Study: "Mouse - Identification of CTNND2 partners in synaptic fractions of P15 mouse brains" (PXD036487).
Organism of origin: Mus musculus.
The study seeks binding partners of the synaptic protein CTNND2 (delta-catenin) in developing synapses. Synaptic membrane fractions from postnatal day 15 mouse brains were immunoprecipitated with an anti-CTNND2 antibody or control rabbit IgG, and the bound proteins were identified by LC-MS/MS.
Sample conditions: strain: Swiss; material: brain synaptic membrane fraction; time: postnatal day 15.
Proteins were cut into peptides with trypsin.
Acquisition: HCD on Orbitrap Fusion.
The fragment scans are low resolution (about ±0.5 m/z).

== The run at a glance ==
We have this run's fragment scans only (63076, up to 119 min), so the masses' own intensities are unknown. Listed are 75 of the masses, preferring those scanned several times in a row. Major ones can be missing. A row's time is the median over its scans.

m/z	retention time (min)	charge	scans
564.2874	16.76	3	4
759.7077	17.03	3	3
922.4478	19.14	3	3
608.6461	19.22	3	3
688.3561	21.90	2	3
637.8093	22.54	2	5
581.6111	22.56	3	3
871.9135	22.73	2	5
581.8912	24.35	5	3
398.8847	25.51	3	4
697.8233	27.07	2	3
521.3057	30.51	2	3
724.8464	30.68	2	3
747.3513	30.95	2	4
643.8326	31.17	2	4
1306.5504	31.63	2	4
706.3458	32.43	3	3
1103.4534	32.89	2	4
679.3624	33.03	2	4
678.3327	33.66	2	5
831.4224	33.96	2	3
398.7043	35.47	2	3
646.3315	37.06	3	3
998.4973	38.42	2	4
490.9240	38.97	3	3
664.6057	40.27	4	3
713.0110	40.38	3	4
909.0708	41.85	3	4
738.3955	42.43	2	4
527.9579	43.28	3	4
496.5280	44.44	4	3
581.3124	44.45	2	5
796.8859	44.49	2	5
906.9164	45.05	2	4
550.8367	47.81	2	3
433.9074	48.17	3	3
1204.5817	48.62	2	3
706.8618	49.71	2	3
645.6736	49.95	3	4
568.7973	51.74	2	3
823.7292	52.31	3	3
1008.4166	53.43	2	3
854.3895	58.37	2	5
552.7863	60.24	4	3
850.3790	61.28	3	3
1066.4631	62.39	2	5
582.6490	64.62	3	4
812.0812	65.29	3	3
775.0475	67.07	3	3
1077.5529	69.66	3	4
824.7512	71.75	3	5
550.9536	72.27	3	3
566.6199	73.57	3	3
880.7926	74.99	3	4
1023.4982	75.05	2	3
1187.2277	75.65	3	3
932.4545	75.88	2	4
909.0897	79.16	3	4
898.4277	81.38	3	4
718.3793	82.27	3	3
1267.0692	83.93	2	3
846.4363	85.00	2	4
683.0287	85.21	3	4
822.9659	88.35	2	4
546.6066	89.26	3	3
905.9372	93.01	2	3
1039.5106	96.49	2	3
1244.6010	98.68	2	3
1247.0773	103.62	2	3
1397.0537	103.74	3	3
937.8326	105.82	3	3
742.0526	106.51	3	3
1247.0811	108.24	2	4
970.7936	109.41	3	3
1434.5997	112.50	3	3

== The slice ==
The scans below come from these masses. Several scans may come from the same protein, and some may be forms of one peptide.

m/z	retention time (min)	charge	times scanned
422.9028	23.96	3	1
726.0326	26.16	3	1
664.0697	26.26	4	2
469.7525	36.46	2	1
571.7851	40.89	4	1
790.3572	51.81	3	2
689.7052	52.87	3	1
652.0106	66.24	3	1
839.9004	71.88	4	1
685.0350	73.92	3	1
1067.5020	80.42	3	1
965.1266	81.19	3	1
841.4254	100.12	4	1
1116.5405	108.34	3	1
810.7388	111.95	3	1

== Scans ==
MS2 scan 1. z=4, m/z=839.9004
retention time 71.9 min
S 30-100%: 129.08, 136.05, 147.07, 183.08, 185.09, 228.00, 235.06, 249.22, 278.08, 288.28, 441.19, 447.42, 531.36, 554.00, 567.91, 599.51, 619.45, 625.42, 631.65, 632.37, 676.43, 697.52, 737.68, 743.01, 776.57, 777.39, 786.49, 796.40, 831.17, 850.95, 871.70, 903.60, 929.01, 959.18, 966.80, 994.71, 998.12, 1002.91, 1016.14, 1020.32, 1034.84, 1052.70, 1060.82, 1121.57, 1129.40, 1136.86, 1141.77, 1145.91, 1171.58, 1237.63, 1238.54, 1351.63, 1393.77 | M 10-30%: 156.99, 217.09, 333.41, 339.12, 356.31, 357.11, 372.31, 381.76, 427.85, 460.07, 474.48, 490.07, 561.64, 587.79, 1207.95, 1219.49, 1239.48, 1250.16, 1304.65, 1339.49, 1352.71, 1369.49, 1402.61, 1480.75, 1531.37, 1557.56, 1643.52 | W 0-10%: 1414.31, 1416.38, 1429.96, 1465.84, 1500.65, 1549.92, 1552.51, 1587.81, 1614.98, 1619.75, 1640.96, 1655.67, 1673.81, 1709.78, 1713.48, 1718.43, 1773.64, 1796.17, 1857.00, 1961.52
Fragment matches:
| m/z | ion |
|---|---|
| 147.07 | y1 |
| 278.08 | y2 |
| 441.19 | y3 |
| 554.00 | y4 |
| 625.42 | y5 |
| 1237.63 | y10 |
| 619.45 | y10^2 |
| 1351.63 | y11 |
| 776.57 | y13^2 |
| 994.71 | y17^2 |
| 599.51 | b11^2 |
| 1369.49 | b13 |
| 743.01 | b14^2 |
| 786.49 | b15^2 |
| 903.60 | b17^2 |
| 1060.82 | b20^2 |
| 1402.61 | b26^2 |
| 1219.49 | y10-H2O |
| 1531.37 | b28-H2O^2 |
| 129.08 | a1 or y1-H2O |
| 676.43 | y11^2 or b6-H2O |
| 136.05 | immonium Y |
| 1238.54 | y10 iso1 |
Suggested sequence: RLHSLSISSDTTADSFSSLNPEEQEALYMK (prob. 0.99)

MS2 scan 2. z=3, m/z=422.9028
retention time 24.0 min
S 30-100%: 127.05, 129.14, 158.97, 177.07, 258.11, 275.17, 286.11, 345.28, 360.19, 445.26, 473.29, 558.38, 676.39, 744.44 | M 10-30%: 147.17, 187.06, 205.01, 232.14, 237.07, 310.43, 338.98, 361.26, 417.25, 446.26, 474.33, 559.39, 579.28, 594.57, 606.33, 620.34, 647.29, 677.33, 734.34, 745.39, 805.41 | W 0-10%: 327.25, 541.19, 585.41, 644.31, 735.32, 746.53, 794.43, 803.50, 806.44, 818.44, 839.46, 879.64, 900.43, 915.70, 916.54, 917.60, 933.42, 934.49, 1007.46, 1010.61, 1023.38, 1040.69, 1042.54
Fragment matches:
| m/z | ion |
|---|---|
| 147.17 | y1 |
| 360.19 | y3 |
| 473.29 | y4 |
| 237.07 | y4^2 |
| 620.34 | y5 |
| 338.98 | y6^2 |
| 734.34 | y7 |
| 805.41 | y8 |
| 934.49 | y9 |
| 541.19 | y10^2 |
| 647.29 | b7 |
| 794.43 | b8 |
| 129.14 | y1-H2O |
| 286.11 | y2-NH3 |
| 916.54 | y9-H2O |
| 445.26 | b9-H2O^2 or b4-NH3 |
| 417.25 | precursor-H2O^3 |
| 361.26 | y3 iso1 |
| 474.33 | y4 iso1 |
| 735.32 | y7 iso1 |
| 806.44 | y8 iso1 |
| 917.60 | y9-H2O iso1 |
Suggested sequence: KGFEAGGFLGRK (prob. 0.99)

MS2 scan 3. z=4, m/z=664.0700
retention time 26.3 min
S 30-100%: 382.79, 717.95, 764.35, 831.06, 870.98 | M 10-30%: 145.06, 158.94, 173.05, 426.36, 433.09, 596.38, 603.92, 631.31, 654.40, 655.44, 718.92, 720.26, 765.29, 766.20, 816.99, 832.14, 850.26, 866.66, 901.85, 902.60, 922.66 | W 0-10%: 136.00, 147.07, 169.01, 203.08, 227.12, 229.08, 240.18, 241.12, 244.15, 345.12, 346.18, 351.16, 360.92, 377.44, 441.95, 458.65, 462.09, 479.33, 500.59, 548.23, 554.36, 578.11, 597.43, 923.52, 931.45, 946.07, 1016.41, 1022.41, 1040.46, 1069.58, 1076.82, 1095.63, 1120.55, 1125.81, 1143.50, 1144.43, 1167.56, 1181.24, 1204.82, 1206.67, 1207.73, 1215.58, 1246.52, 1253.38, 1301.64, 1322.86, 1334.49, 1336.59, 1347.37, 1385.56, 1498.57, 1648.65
Fragment matches:
| m/z | ion |
|---|---|
| 147.07 | y1 |
| 346.18 | y3 |
| 433.09 | y4 |
| 596.38 | y5 |
| 764.35 | y7 |
| 382.79 | y7^2 |
| 426.36 | y8^2 |
| 922.66 | y9 |
| 1334.49 | y13 |
| 158.94 | b2 |
| 345.12 | b4 |
| 173.05 | b4^2 |
| 1206.67 | b11 |
| 603.92 | b11^2 |
| 717.95 | b13^2 |
| 766.20 | b14^2 |
| 831.06 | b15^2 |
| 554.36 | b15^3 |
| 866.66 | b16^2 |
| 901.85 | b17^2 |
| 578.11 | b16^3 or y5-H2O |
| 136.00 | immonium Y |
| 765.29 | y7 iso1 |
| 1207.73 | b11 iso1 |
Suggested sequence: TGEGHRREPADLDPEAASPAYSQAK (prob. 0.99)

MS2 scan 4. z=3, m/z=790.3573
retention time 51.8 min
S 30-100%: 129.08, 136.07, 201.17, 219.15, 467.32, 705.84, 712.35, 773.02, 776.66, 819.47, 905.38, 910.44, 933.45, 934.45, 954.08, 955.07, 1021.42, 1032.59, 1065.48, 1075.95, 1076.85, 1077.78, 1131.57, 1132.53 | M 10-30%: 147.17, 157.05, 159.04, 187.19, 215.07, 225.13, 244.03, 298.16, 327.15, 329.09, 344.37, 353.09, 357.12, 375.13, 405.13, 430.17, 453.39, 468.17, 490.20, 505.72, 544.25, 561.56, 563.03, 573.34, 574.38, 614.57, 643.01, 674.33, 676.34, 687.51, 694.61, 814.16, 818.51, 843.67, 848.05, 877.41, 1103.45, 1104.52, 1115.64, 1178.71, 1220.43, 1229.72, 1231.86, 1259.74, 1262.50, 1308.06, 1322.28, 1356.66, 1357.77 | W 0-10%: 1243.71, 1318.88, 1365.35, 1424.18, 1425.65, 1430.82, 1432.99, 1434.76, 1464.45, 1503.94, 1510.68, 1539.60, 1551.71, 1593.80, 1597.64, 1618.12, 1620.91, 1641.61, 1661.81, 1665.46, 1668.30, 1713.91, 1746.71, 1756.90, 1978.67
Fragment matches:
| m/z | ion |
|---|---|
| 219.15 | y2 |
| 405.13 | y4 |
| 674.33 | y7 |
| 244.03 | b2 |
| 187.19 | b3^2 |
| 573.34 | b5 |
| 687.51 | b6 |
| 344.37 | b6^2 |
| 933.45 | b8 |
| 467.32 | b8^2 |
| 1032.59 | b9 |
| 1131.57 | b10 |
| 1259.74 | b11 |
| 712.35 | b12^2 |
| 1075.95 | b20^2 |
| 1620.91 | b14-H2O |
| 776.66 | b13^2 or y15^2 |
| 818.51 | b7 or y9 |
| 136.07 | immonium Y |
| 934.45 | b8 iso1 |
| 1132.53 | b10 iso1 |
Suggested sequence: SRESLNMDVVKYESGPDGGEEA (prob. 0.99)

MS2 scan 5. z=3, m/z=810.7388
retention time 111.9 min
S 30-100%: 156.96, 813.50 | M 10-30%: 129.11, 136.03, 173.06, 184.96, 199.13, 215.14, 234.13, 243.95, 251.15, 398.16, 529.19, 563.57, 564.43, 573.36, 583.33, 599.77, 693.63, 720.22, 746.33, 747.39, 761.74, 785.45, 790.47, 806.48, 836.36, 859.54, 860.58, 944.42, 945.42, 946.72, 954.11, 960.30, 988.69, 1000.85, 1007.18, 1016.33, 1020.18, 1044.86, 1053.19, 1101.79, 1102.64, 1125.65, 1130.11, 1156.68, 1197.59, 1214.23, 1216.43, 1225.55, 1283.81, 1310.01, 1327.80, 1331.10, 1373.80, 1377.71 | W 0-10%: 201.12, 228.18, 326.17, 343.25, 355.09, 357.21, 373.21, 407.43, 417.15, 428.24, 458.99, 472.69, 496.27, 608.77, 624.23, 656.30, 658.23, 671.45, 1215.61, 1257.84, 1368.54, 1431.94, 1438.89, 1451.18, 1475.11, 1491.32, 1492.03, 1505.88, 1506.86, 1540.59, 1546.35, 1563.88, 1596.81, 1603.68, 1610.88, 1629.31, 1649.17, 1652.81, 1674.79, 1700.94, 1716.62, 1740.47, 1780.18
Fragment matches:
| m/z | ion |
|---|---|
| 234.13 | y2 |
| 496.27 | y4 |
| 583.33 | y5 |
| 746.33 | y6 |
| 859.54 | y7 |
| 988.69 | y8 |
| 1102.64 | y9 |
| 1373.80 | y12 |
| 251.15 | b2 |
| 813.50 | b7 |
| 407.43 | b7^2 |
| 944.42 | b8 |
| 129.11 | y1-H2O |
| 671.45 | a6 |
| 785.45 | a7 |
| 608.77 | y10^2 or b11^2 |
| 1215.61 | y10 or b11 |
| 136.03 | immonium Y |
| 860.58 | y7 iso1 |
Suggested sequence: LHATEFNMLSALNEIYSYVSK (prob. 0.99)

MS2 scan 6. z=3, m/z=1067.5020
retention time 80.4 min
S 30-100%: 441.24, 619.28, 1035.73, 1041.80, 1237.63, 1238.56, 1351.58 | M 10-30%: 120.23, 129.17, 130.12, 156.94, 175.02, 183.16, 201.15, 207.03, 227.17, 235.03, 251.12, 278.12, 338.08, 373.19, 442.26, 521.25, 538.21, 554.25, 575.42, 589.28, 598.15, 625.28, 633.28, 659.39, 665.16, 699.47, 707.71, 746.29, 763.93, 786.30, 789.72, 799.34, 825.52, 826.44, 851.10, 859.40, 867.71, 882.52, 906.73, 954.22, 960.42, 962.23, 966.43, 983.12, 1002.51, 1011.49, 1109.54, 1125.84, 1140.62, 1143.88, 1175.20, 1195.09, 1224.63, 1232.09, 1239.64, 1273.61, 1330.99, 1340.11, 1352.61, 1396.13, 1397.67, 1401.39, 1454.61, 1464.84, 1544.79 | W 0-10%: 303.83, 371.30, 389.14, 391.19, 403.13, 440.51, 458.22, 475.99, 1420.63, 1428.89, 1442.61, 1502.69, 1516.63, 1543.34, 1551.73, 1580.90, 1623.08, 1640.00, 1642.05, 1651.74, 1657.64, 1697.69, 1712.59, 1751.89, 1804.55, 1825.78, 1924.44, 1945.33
Relative to scan 1, this peptide measures about 156.09 Da lighter. Recurring here: scan 1's y2, y3, y4, y5, y10, y10^2 and y11.
Fragment matches:
| m/z | ion |
|---|---|
| 278.12 | y2 |
| 441.24 | y3 |
| 554.25 | y4 |
| 625.28 | y5 |
| 882.52 | y7 |
| 1011.49 | y8 |
| 1140.62 | y9 |
| 1237.63 | y10 |
| 619.28 | y10^2 |
| 1351.58 | y11 |
| 1551.73 | y13 |
| 1232.09 | y22^2 |
| 251.12 | b2 |
| 338.08 | b3 |
| 538.21 | b5 |
| 129.17 | y1-H2O |
| 633.28 | b6-H2O |
| 1397.67 | b14-H2O |
| 699.47 | b14-H2O^2 |
| 521.25 | b10^2 or b5-NH3 |
| 825.52 | b8 or b16^2 |
| 442.26 | y3 iso1 |
| 1238.56 | y10 iso1 |
| 1352.61 | y11 iso1 |
Suggested sequence: LHSLSISSDTTADSFSSLNPEEQEALYMK (prob. 0.99)

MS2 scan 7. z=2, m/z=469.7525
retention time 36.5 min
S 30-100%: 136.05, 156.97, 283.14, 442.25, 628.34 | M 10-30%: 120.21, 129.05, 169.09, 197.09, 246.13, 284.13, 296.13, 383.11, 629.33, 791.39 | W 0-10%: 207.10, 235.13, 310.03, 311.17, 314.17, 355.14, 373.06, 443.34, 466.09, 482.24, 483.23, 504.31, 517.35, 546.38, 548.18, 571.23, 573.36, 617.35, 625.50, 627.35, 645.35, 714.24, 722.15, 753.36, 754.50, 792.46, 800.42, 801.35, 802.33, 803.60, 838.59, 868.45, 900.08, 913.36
Fragment matches:
| m/z | ion |
|---|---|
| 246.13 | y2 |
| 442.25 | y4 |
| 571.23 | y5 |
| 628.34 | y6 |
| 791.39 | y7 |
| 311.17 | b2 |
| 129.05 | y1-H2O |
| 283.14 | a2 |
| 136.05 | immonium Y |
| 443.34 | y4 iso1 |
| 629.33 | y6 iso1 |
Suggested sequence: FYGEPVVK (prob. 0.99)

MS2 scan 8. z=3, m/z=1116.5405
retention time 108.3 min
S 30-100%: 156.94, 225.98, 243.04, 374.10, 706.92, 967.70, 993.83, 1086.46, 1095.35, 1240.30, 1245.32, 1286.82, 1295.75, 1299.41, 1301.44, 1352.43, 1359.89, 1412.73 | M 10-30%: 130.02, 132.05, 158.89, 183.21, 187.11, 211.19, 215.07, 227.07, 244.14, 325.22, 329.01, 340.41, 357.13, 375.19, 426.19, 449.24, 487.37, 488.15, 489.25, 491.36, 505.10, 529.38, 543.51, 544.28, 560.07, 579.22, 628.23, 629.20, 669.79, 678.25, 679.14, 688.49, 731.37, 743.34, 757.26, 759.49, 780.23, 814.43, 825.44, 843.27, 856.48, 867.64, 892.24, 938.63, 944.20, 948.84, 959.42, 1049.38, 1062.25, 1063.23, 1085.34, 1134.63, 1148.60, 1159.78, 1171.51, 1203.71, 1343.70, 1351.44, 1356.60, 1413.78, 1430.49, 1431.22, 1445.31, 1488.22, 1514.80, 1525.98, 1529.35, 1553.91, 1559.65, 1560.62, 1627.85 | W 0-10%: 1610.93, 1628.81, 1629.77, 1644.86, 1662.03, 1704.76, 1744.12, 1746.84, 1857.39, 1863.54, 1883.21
Fragment matches:
| m/z | ion |
|---|---|
| 491.36 | y4 |
| 743.34 | y6 |
| 856.48 | y7 |
| 959.42 | y8 |
| 678.25 | y12^2 |
| 1412.73 | y13 |
| 706.92 | y13^2 |
| 1627.85 | y15 |
| 814.43 | y15^2 |
| 543.51 | y15^3 |
| 1095.35 | y20^2 |
| 1159.78 | y21^2 |
| 1488.22 | y28^2 |
| 243.04 | b2 |
| 374.10 | b3 |
| 488.15 | b4 |
| 759.49 | b7 |
| 130.02 | y1-NH3 |
| 225.98 | b2-NH3 |
| 357.13 | b3-NH3 |
| 628.23 | b6-H2O |
| 629.20 | b6-NH3 |
| 843.27 | b8-NH3 |
| 215.07 | a2 |
| 158.89 | immonium W |
| 375.19 | b3 iso1 |
| 1413.78 | y13 iso1 |
| 1628.81 | y15 iso1 |
Suggested sequence: NQMNGTLTAVESFLTINTGPEGLCIHDGTWK (prob. 0.90)

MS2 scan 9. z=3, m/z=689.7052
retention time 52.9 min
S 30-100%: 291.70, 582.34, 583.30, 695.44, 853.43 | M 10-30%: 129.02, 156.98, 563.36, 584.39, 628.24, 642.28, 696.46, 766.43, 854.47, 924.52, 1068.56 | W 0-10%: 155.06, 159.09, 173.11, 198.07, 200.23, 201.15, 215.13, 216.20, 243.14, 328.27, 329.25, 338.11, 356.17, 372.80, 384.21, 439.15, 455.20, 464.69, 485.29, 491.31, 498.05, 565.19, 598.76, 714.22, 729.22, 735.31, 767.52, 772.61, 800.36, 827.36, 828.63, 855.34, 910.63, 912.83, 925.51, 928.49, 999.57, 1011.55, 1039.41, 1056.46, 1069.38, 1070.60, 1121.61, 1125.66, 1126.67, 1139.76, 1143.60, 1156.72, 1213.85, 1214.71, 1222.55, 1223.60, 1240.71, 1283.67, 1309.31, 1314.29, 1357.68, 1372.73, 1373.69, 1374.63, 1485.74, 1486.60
Fragment matches:
| m/z | ion |
|---|---|
| 329.25 | y3 |
| 485.29 | y5 |
| 243.14 | y5^2 |
| 582.34 | y6 |
| 291.70 | y6^2 |
| 695.44 | y7 |
| 766.43 | y8 |
| 853.43 | y9 |
| 924.52 | y10 |
| 1011.55 | y11 |
| 1068.56 | y12 |
| 1139.76 | y13 |
| 1240.71 | y14 |
| 200.23 | b2 |
| 455.20 | b5 |
| 714.22 | b7 |
| 827.36 | b8 |
| 928.49 | b9 |
| 999.57 | b10 |
| 1056.46 | b11 |
| 1143.60 | b12 |
| 1372.73 | b15 |
| 1485.74 | b16 |
| 1121.61 | y13-H2O |
| 491.31 | b10-H2O^2 |
| 1125.66 | b12-H2O |
| 563.36 | b12-H2O^2 |
| 598.76 | b13-H2O^2 |
| 1283.67 | b14-H2O |
| 642.28 | b14-H2O^2 |
| 565.19 | b6-H2O or y6-NH3 |
| 696.46 | y7 iso1 |
| 767.52 | y8 iso1 |
| 854.47 | y9 iso1 |
| 1069.38 | y12 iso1 |
| 1373.69 | b15 iso1 |
Suggested sequence: KAPGTQMLTAGSASALPGVGPR (prob. 0.99)

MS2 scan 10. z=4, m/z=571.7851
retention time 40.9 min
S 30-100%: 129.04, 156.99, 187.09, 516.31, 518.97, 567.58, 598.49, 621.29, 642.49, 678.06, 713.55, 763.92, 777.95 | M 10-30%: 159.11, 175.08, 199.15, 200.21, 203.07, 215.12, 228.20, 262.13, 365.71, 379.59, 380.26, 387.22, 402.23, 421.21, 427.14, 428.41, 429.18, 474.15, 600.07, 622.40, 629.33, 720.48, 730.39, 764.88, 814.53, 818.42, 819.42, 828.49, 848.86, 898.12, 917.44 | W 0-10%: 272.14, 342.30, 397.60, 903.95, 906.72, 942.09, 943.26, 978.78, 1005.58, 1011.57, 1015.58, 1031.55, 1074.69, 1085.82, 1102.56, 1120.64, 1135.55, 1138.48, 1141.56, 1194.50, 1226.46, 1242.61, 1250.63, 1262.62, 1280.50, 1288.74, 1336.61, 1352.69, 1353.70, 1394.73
Fragment matches:
| m/z | ion |
|---|---|
| 175.08 | y1 |
| 402.23 | y3 |
| 516.31 | y4 |
| 629.33 | y5 |
| 730.39 | y6 |
| 365.71 | y6^2 |
| 1005.58 | y8 |
| 1120.64 | y9 |
| 720.48 | y11^2 |
| 763.92 | y12^2 |
| 387.22 | b3 |
| 474.15 | b4 |
| 621.29 | b5 |
| 379.59 | b6^2 |
| 427.14 | b10^3 |
| 713.55 | b11^2 |
| 777.95 | b12^2 |
| 518.97 | b12^3 |
| 828.49 | b13^2 |
| 942.09 | b15^2 |
| 156.99 | y1-H2O |
| 272.14 | y2-NH3 |
| 1102.56 | y9-H2O |
| 819.42 | b13-H2O^2 |
| 129.04 | a1 |
| 567.58 | precursor-H2O^4 |
| 622.40 | b5 iso1 |
Suggested sequence: RTESFHSYRDFQTLNLNR (prob. 0.99)

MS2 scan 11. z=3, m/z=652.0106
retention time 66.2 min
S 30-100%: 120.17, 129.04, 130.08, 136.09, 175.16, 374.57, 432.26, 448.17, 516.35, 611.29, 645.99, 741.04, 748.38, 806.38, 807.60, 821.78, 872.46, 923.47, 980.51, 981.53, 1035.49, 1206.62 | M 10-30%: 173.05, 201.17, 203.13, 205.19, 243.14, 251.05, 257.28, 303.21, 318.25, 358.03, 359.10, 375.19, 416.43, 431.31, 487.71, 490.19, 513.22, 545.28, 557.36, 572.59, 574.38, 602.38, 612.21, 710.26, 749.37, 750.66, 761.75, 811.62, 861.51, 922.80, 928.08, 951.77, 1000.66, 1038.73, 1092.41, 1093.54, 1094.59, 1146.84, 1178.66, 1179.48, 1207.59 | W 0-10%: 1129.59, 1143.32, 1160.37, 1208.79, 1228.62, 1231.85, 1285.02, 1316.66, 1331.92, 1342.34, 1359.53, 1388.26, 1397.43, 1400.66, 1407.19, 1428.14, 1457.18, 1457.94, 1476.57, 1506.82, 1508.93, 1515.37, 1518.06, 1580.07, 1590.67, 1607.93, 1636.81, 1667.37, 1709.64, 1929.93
Fragment matches:
| m/z | ion |
|---|---|
| 175.16 | y1 |
| 448.17 | y4 |
| 611.29 | y5 |
| 748.38 | y6 |
| 375.19 | y6^2 |
| 861.51 | y7 |
| 487.71 | y8^2 |
| 516.35 | y9^2 |
| 923.47 | b7 |
| 980.51 | b8 |
| 1093.54 | b9 |
| 1206.62 | b10 |
| 1506.82 | b12 |
| 1129.59 | y10-NH3 |
| 303.21 | b2-NH3 |
| 129.04 | a1 |
| 431.31 | y7^2 or y4-NH3 |
| 645.99 | precursor-H2O^3 |
| 120.17 | immonium F |
| 136.09 | immonium Y |
| 612.21 | y5 iso1 |
| 749.37 | y6 iso1 |
| 981.53 | b8 iso1 |
| 1094.59 | b9 iso1 |
| 1207.59 | b10 iso1 |
Suggested sequence: RYFVLEDGILHYATTR (prob. 0.99)

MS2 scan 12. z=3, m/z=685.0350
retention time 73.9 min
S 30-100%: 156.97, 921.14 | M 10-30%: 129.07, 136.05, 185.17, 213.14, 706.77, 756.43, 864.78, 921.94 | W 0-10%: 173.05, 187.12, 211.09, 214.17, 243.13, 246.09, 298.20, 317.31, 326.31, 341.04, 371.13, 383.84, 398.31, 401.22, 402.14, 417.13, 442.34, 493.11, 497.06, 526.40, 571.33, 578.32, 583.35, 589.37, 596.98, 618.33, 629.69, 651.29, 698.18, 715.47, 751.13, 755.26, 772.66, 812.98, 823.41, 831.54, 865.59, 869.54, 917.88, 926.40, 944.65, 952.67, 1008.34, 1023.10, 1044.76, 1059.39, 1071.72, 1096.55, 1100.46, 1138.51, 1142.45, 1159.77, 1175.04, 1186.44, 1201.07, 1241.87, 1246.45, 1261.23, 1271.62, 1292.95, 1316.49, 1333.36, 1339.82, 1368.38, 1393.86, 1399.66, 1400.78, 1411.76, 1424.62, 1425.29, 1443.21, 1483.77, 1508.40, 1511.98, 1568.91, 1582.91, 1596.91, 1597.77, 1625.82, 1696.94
Compared with scan 7, the neutral mass is about 1114.59 Da heavier. Recurring here: scan 7's y2, y4 and y5.
Fragment matches:
| m/z | ion |
|---|---|
| 246.09 | y2 |
| 442.34 | y4 |
| 571.33 | y5 |
| 629.69 | y10^2 |
| 1411.76 | y12 |
| 706.77 | y12^2 |
| 864.78 | y15^2 |
| 921.14 | y16^2 |
| 213.14 | b2 |
| 326.31 | b3 |
| 129.07 | y1-H2O |
| 185.17 | a2 |
| 298.20 | a3 |
| 136.05 | immonium Y |
Suggested sequence: LVLNCVGPYRFYGEPVVK (prob. 0.99)

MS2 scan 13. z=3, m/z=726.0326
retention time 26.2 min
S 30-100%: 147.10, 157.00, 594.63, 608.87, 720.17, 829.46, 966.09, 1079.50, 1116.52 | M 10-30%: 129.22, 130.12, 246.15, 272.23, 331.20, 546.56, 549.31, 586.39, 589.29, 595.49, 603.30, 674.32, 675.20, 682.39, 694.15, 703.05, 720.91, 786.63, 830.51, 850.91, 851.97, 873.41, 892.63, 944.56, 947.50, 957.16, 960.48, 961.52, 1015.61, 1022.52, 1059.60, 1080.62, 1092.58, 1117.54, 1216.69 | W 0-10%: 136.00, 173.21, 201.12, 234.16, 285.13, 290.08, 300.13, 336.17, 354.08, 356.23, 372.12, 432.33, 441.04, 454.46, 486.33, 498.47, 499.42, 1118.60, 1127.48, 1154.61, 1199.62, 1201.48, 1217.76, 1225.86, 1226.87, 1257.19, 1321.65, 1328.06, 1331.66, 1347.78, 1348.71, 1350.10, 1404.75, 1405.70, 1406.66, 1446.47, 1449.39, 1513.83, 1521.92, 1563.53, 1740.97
Fragment matches:
| m/z | ion |
|---|---|
| 147.10 | y1 |
| 246.15 | y2 |
| 829.46 | y8 |
| 960.48 | y9 |
| 549.31 | y10^2 |
| 1154.61 | y11 |
| 201.12 | b2 |
| 486.33 | b4 |
| 682.39 | b6 |
| 1022.52 | b9 |
| 1079.50 | b10 |
| 1216.69 | b11 |
| 608.87 | b11^2 |
| 1347.78 | b12 |
| 674.32 | b12^2 |
| 1404.75 | b13 |
| 703.05 | b13^2 |
| 850.91 | b16^2 |
| 966.09 | b18^2 |
| 1015.61 | b19^2 |
| 586.39 | y5-H2O |
| 1199.62 | b11-NH3 |
| 892.63 | b17-H2O^2 |
| 957.16 | b18-H2O^2 |
| 173.21 | a2 |
| 720.17 | precursor-H2O^3 |
| 830.51 | y8 iso1 |
| 961.52 | y9 iso1 |
| 1080.62 | b10 iso1 |
| 1217.76 | b11 iso1 |
| 1348.71 | b12 iso1 |
Suggested sequence: SIERPVPENGHMGPAQTEVK (prob. 0.99)

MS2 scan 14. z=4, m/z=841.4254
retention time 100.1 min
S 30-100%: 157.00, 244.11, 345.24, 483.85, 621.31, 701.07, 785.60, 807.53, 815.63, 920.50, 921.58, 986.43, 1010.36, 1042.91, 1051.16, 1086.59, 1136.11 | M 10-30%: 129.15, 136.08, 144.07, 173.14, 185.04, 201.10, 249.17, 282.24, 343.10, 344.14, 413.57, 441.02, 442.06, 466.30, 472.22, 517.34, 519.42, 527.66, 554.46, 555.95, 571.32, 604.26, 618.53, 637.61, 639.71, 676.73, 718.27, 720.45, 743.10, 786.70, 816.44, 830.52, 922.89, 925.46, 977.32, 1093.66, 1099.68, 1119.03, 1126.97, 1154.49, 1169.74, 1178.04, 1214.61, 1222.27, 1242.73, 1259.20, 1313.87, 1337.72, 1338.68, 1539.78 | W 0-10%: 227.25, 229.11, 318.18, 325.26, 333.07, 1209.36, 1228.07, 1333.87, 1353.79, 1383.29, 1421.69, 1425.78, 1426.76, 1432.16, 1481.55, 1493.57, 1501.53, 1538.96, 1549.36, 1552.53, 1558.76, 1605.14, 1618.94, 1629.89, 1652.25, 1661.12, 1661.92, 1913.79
Fragment matches:
| m/z | ion |
|---|---|
| 244.11 | y2 |
| 345.24 | y3 |
| 173.14 | y3^2 |
| 621.31 | y5 |
| 720.45 | y6 |
| 807.53 | y7 |
| 920.50 | y8 |
| 1552.53 | y28^2 |
| 604.26 | b5 |
| 830.52 | b7 |
| 718.27 | b12^2 |
| 1051.16 | b18^2 |
| 701.07 | b18^3 |
| 1086.59 | b19^2 |
| 1136.11 | b20^2 |
| 1222.27 | b22^2 |
| 129.15 | y1-H2O |
| 1093.66 | y20-H2O^2 |
| 472.22 | b4-NH3 |
| 1126.97 | b20-H2O^2 |
| 1178.04 | b21-NH3^2 or b21-H2O^2 |
| 136.08 | immonium Y |
| 921.58 | y8 iso1 |
Suggested sequence: MKDNDLLVTELYHDPSNDAVTALSVYLTPK (prob. 0.90)

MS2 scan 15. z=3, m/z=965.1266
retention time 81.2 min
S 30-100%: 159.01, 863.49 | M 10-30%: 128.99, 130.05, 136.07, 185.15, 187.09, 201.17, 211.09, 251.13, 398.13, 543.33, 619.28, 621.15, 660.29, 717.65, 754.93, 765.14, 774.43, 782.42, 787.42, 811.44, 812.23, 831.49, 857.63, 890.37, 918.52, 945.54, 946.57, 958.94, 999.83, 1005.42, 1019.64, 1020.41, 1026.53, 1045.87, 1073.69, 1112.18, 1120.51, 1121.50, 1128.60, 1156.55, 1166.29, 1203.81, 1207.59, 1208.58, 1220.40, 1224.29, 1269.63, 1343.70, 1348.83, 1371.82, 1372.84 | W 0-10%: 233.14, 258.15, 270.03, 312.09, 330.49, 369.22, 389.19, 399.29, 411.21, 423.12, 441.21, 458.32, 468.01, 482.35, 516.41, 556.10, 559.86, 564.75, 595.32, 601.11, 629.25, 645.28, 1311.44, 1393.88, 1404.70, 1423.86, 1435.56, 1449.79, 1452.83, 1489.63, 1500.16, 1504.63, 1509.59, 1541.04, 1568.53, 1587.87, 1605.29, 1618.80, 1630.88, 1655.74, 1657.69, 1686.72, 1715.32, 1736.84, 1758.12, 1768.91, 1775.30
Fragment matches:
| m/z | ion |
|---|---|
| 389.19 | y3 |
| 543.33 | y5 |
| 774.43 | y8 |
| 831.49 | y9 |
| 918.52 | y10 |
| 1019.64 | y11 |
| 1120.51 | y12 |
| 1207.59 | y13 |
| 754.93 | y16^2 |
| 1736.84 | y18 |
| 1311.44 | y25^2 |
| 619.28 | b5 |
| 782.42 | b6 |
| 1156.55 | b9 |
| 1269.63 | b10 |
| 1224.29 | b23^2 |
| 258.15 | y2-H2O |
| 595.32 | y13-H2O^2 |
| 1128.60 | a9 or y22-H2O^2 |
| 958.94 | precursor-H2O^3 |
| 136.07 | immonium Y |
| 159.01 | immonium W |
| 1121.50 | y12 iso1 |
| 1208.58 | y13 iso1 |
Suggested sequence: RDSFLYSTWLDDSVSTTSGGSSPGLTR isolated at M+1 (prob. 0.99)

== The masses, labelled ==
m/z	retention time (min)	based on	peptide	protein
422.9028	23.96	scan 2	KGFEAGGFLGRK	Kctd3
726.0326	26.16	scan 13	SIERPVPENGHMGPAQTEVK	Kctd3
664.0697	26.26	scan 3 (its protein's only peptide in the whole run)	TGEGHRREPADLDPEAASPAYSQAK	Myo18a (rests on one peptide)
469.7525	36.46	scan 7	FYGEPVVK	Sccpdh
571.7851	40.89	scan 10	RTESFHSYRDFQTLNLNR	Kctd3
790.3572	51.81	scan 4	SRESLNMDVVKYESGPDGGEEA	Klc1
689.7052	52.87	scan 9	KAPGTQMLTAGSASALPGVGPR	Osbpl7
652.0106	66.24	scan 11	RYFVLEDGILHYATTR	Osbpl7
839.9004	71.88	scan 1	RLHSLSISSDTTADSFSSLNPEEQEALYMK	Osbpl7
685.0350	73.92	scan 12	LVLNCVGPYRFYGEPVVK	Sccpdh
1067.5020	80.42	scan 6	LHSLSISSDTTADSFSSLNPEEQEALYMK	Osbpl7
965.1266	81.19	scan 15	RDSFLYSTWLDDSVSTTSGGSSPGLTR isolated at M+1	Rap1gap
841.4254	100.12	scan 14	MKDNDLLVTELYHDPSNDAVTALSVYLTPK	Kctd3
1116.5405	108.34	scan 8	NQMNGTLTAVESFLTINTGPEGLCIHDGTWK	Sccpdh
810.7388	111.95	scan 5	LHATEFNMLSALNEIYSYVSK	Plxna2

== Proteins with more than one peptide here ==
- Scans 1, 6, 9 and 11: 4 peptides of Oxysterol-binding protein (Osbpl7, A2A716). These scans cover residues 68-83, 155-176 and 346-375 of its 837 residues.
- Scans 2, 10, 13 and 14: 4 peptides of BTB/POZ domain-containing protein KCTD3 (Kctd3, Q8BFX3). These scans cover residues 350-379, 662-699 and 757-768 of its 815 residues.
- Scans 7, 8 and 12: 3 peptides of Saccharopine dehydrogenase-like oxidoreductase (Sccpdh, Q8R127). These scans cover residues 94-111 and 168-198 of its 429 residues.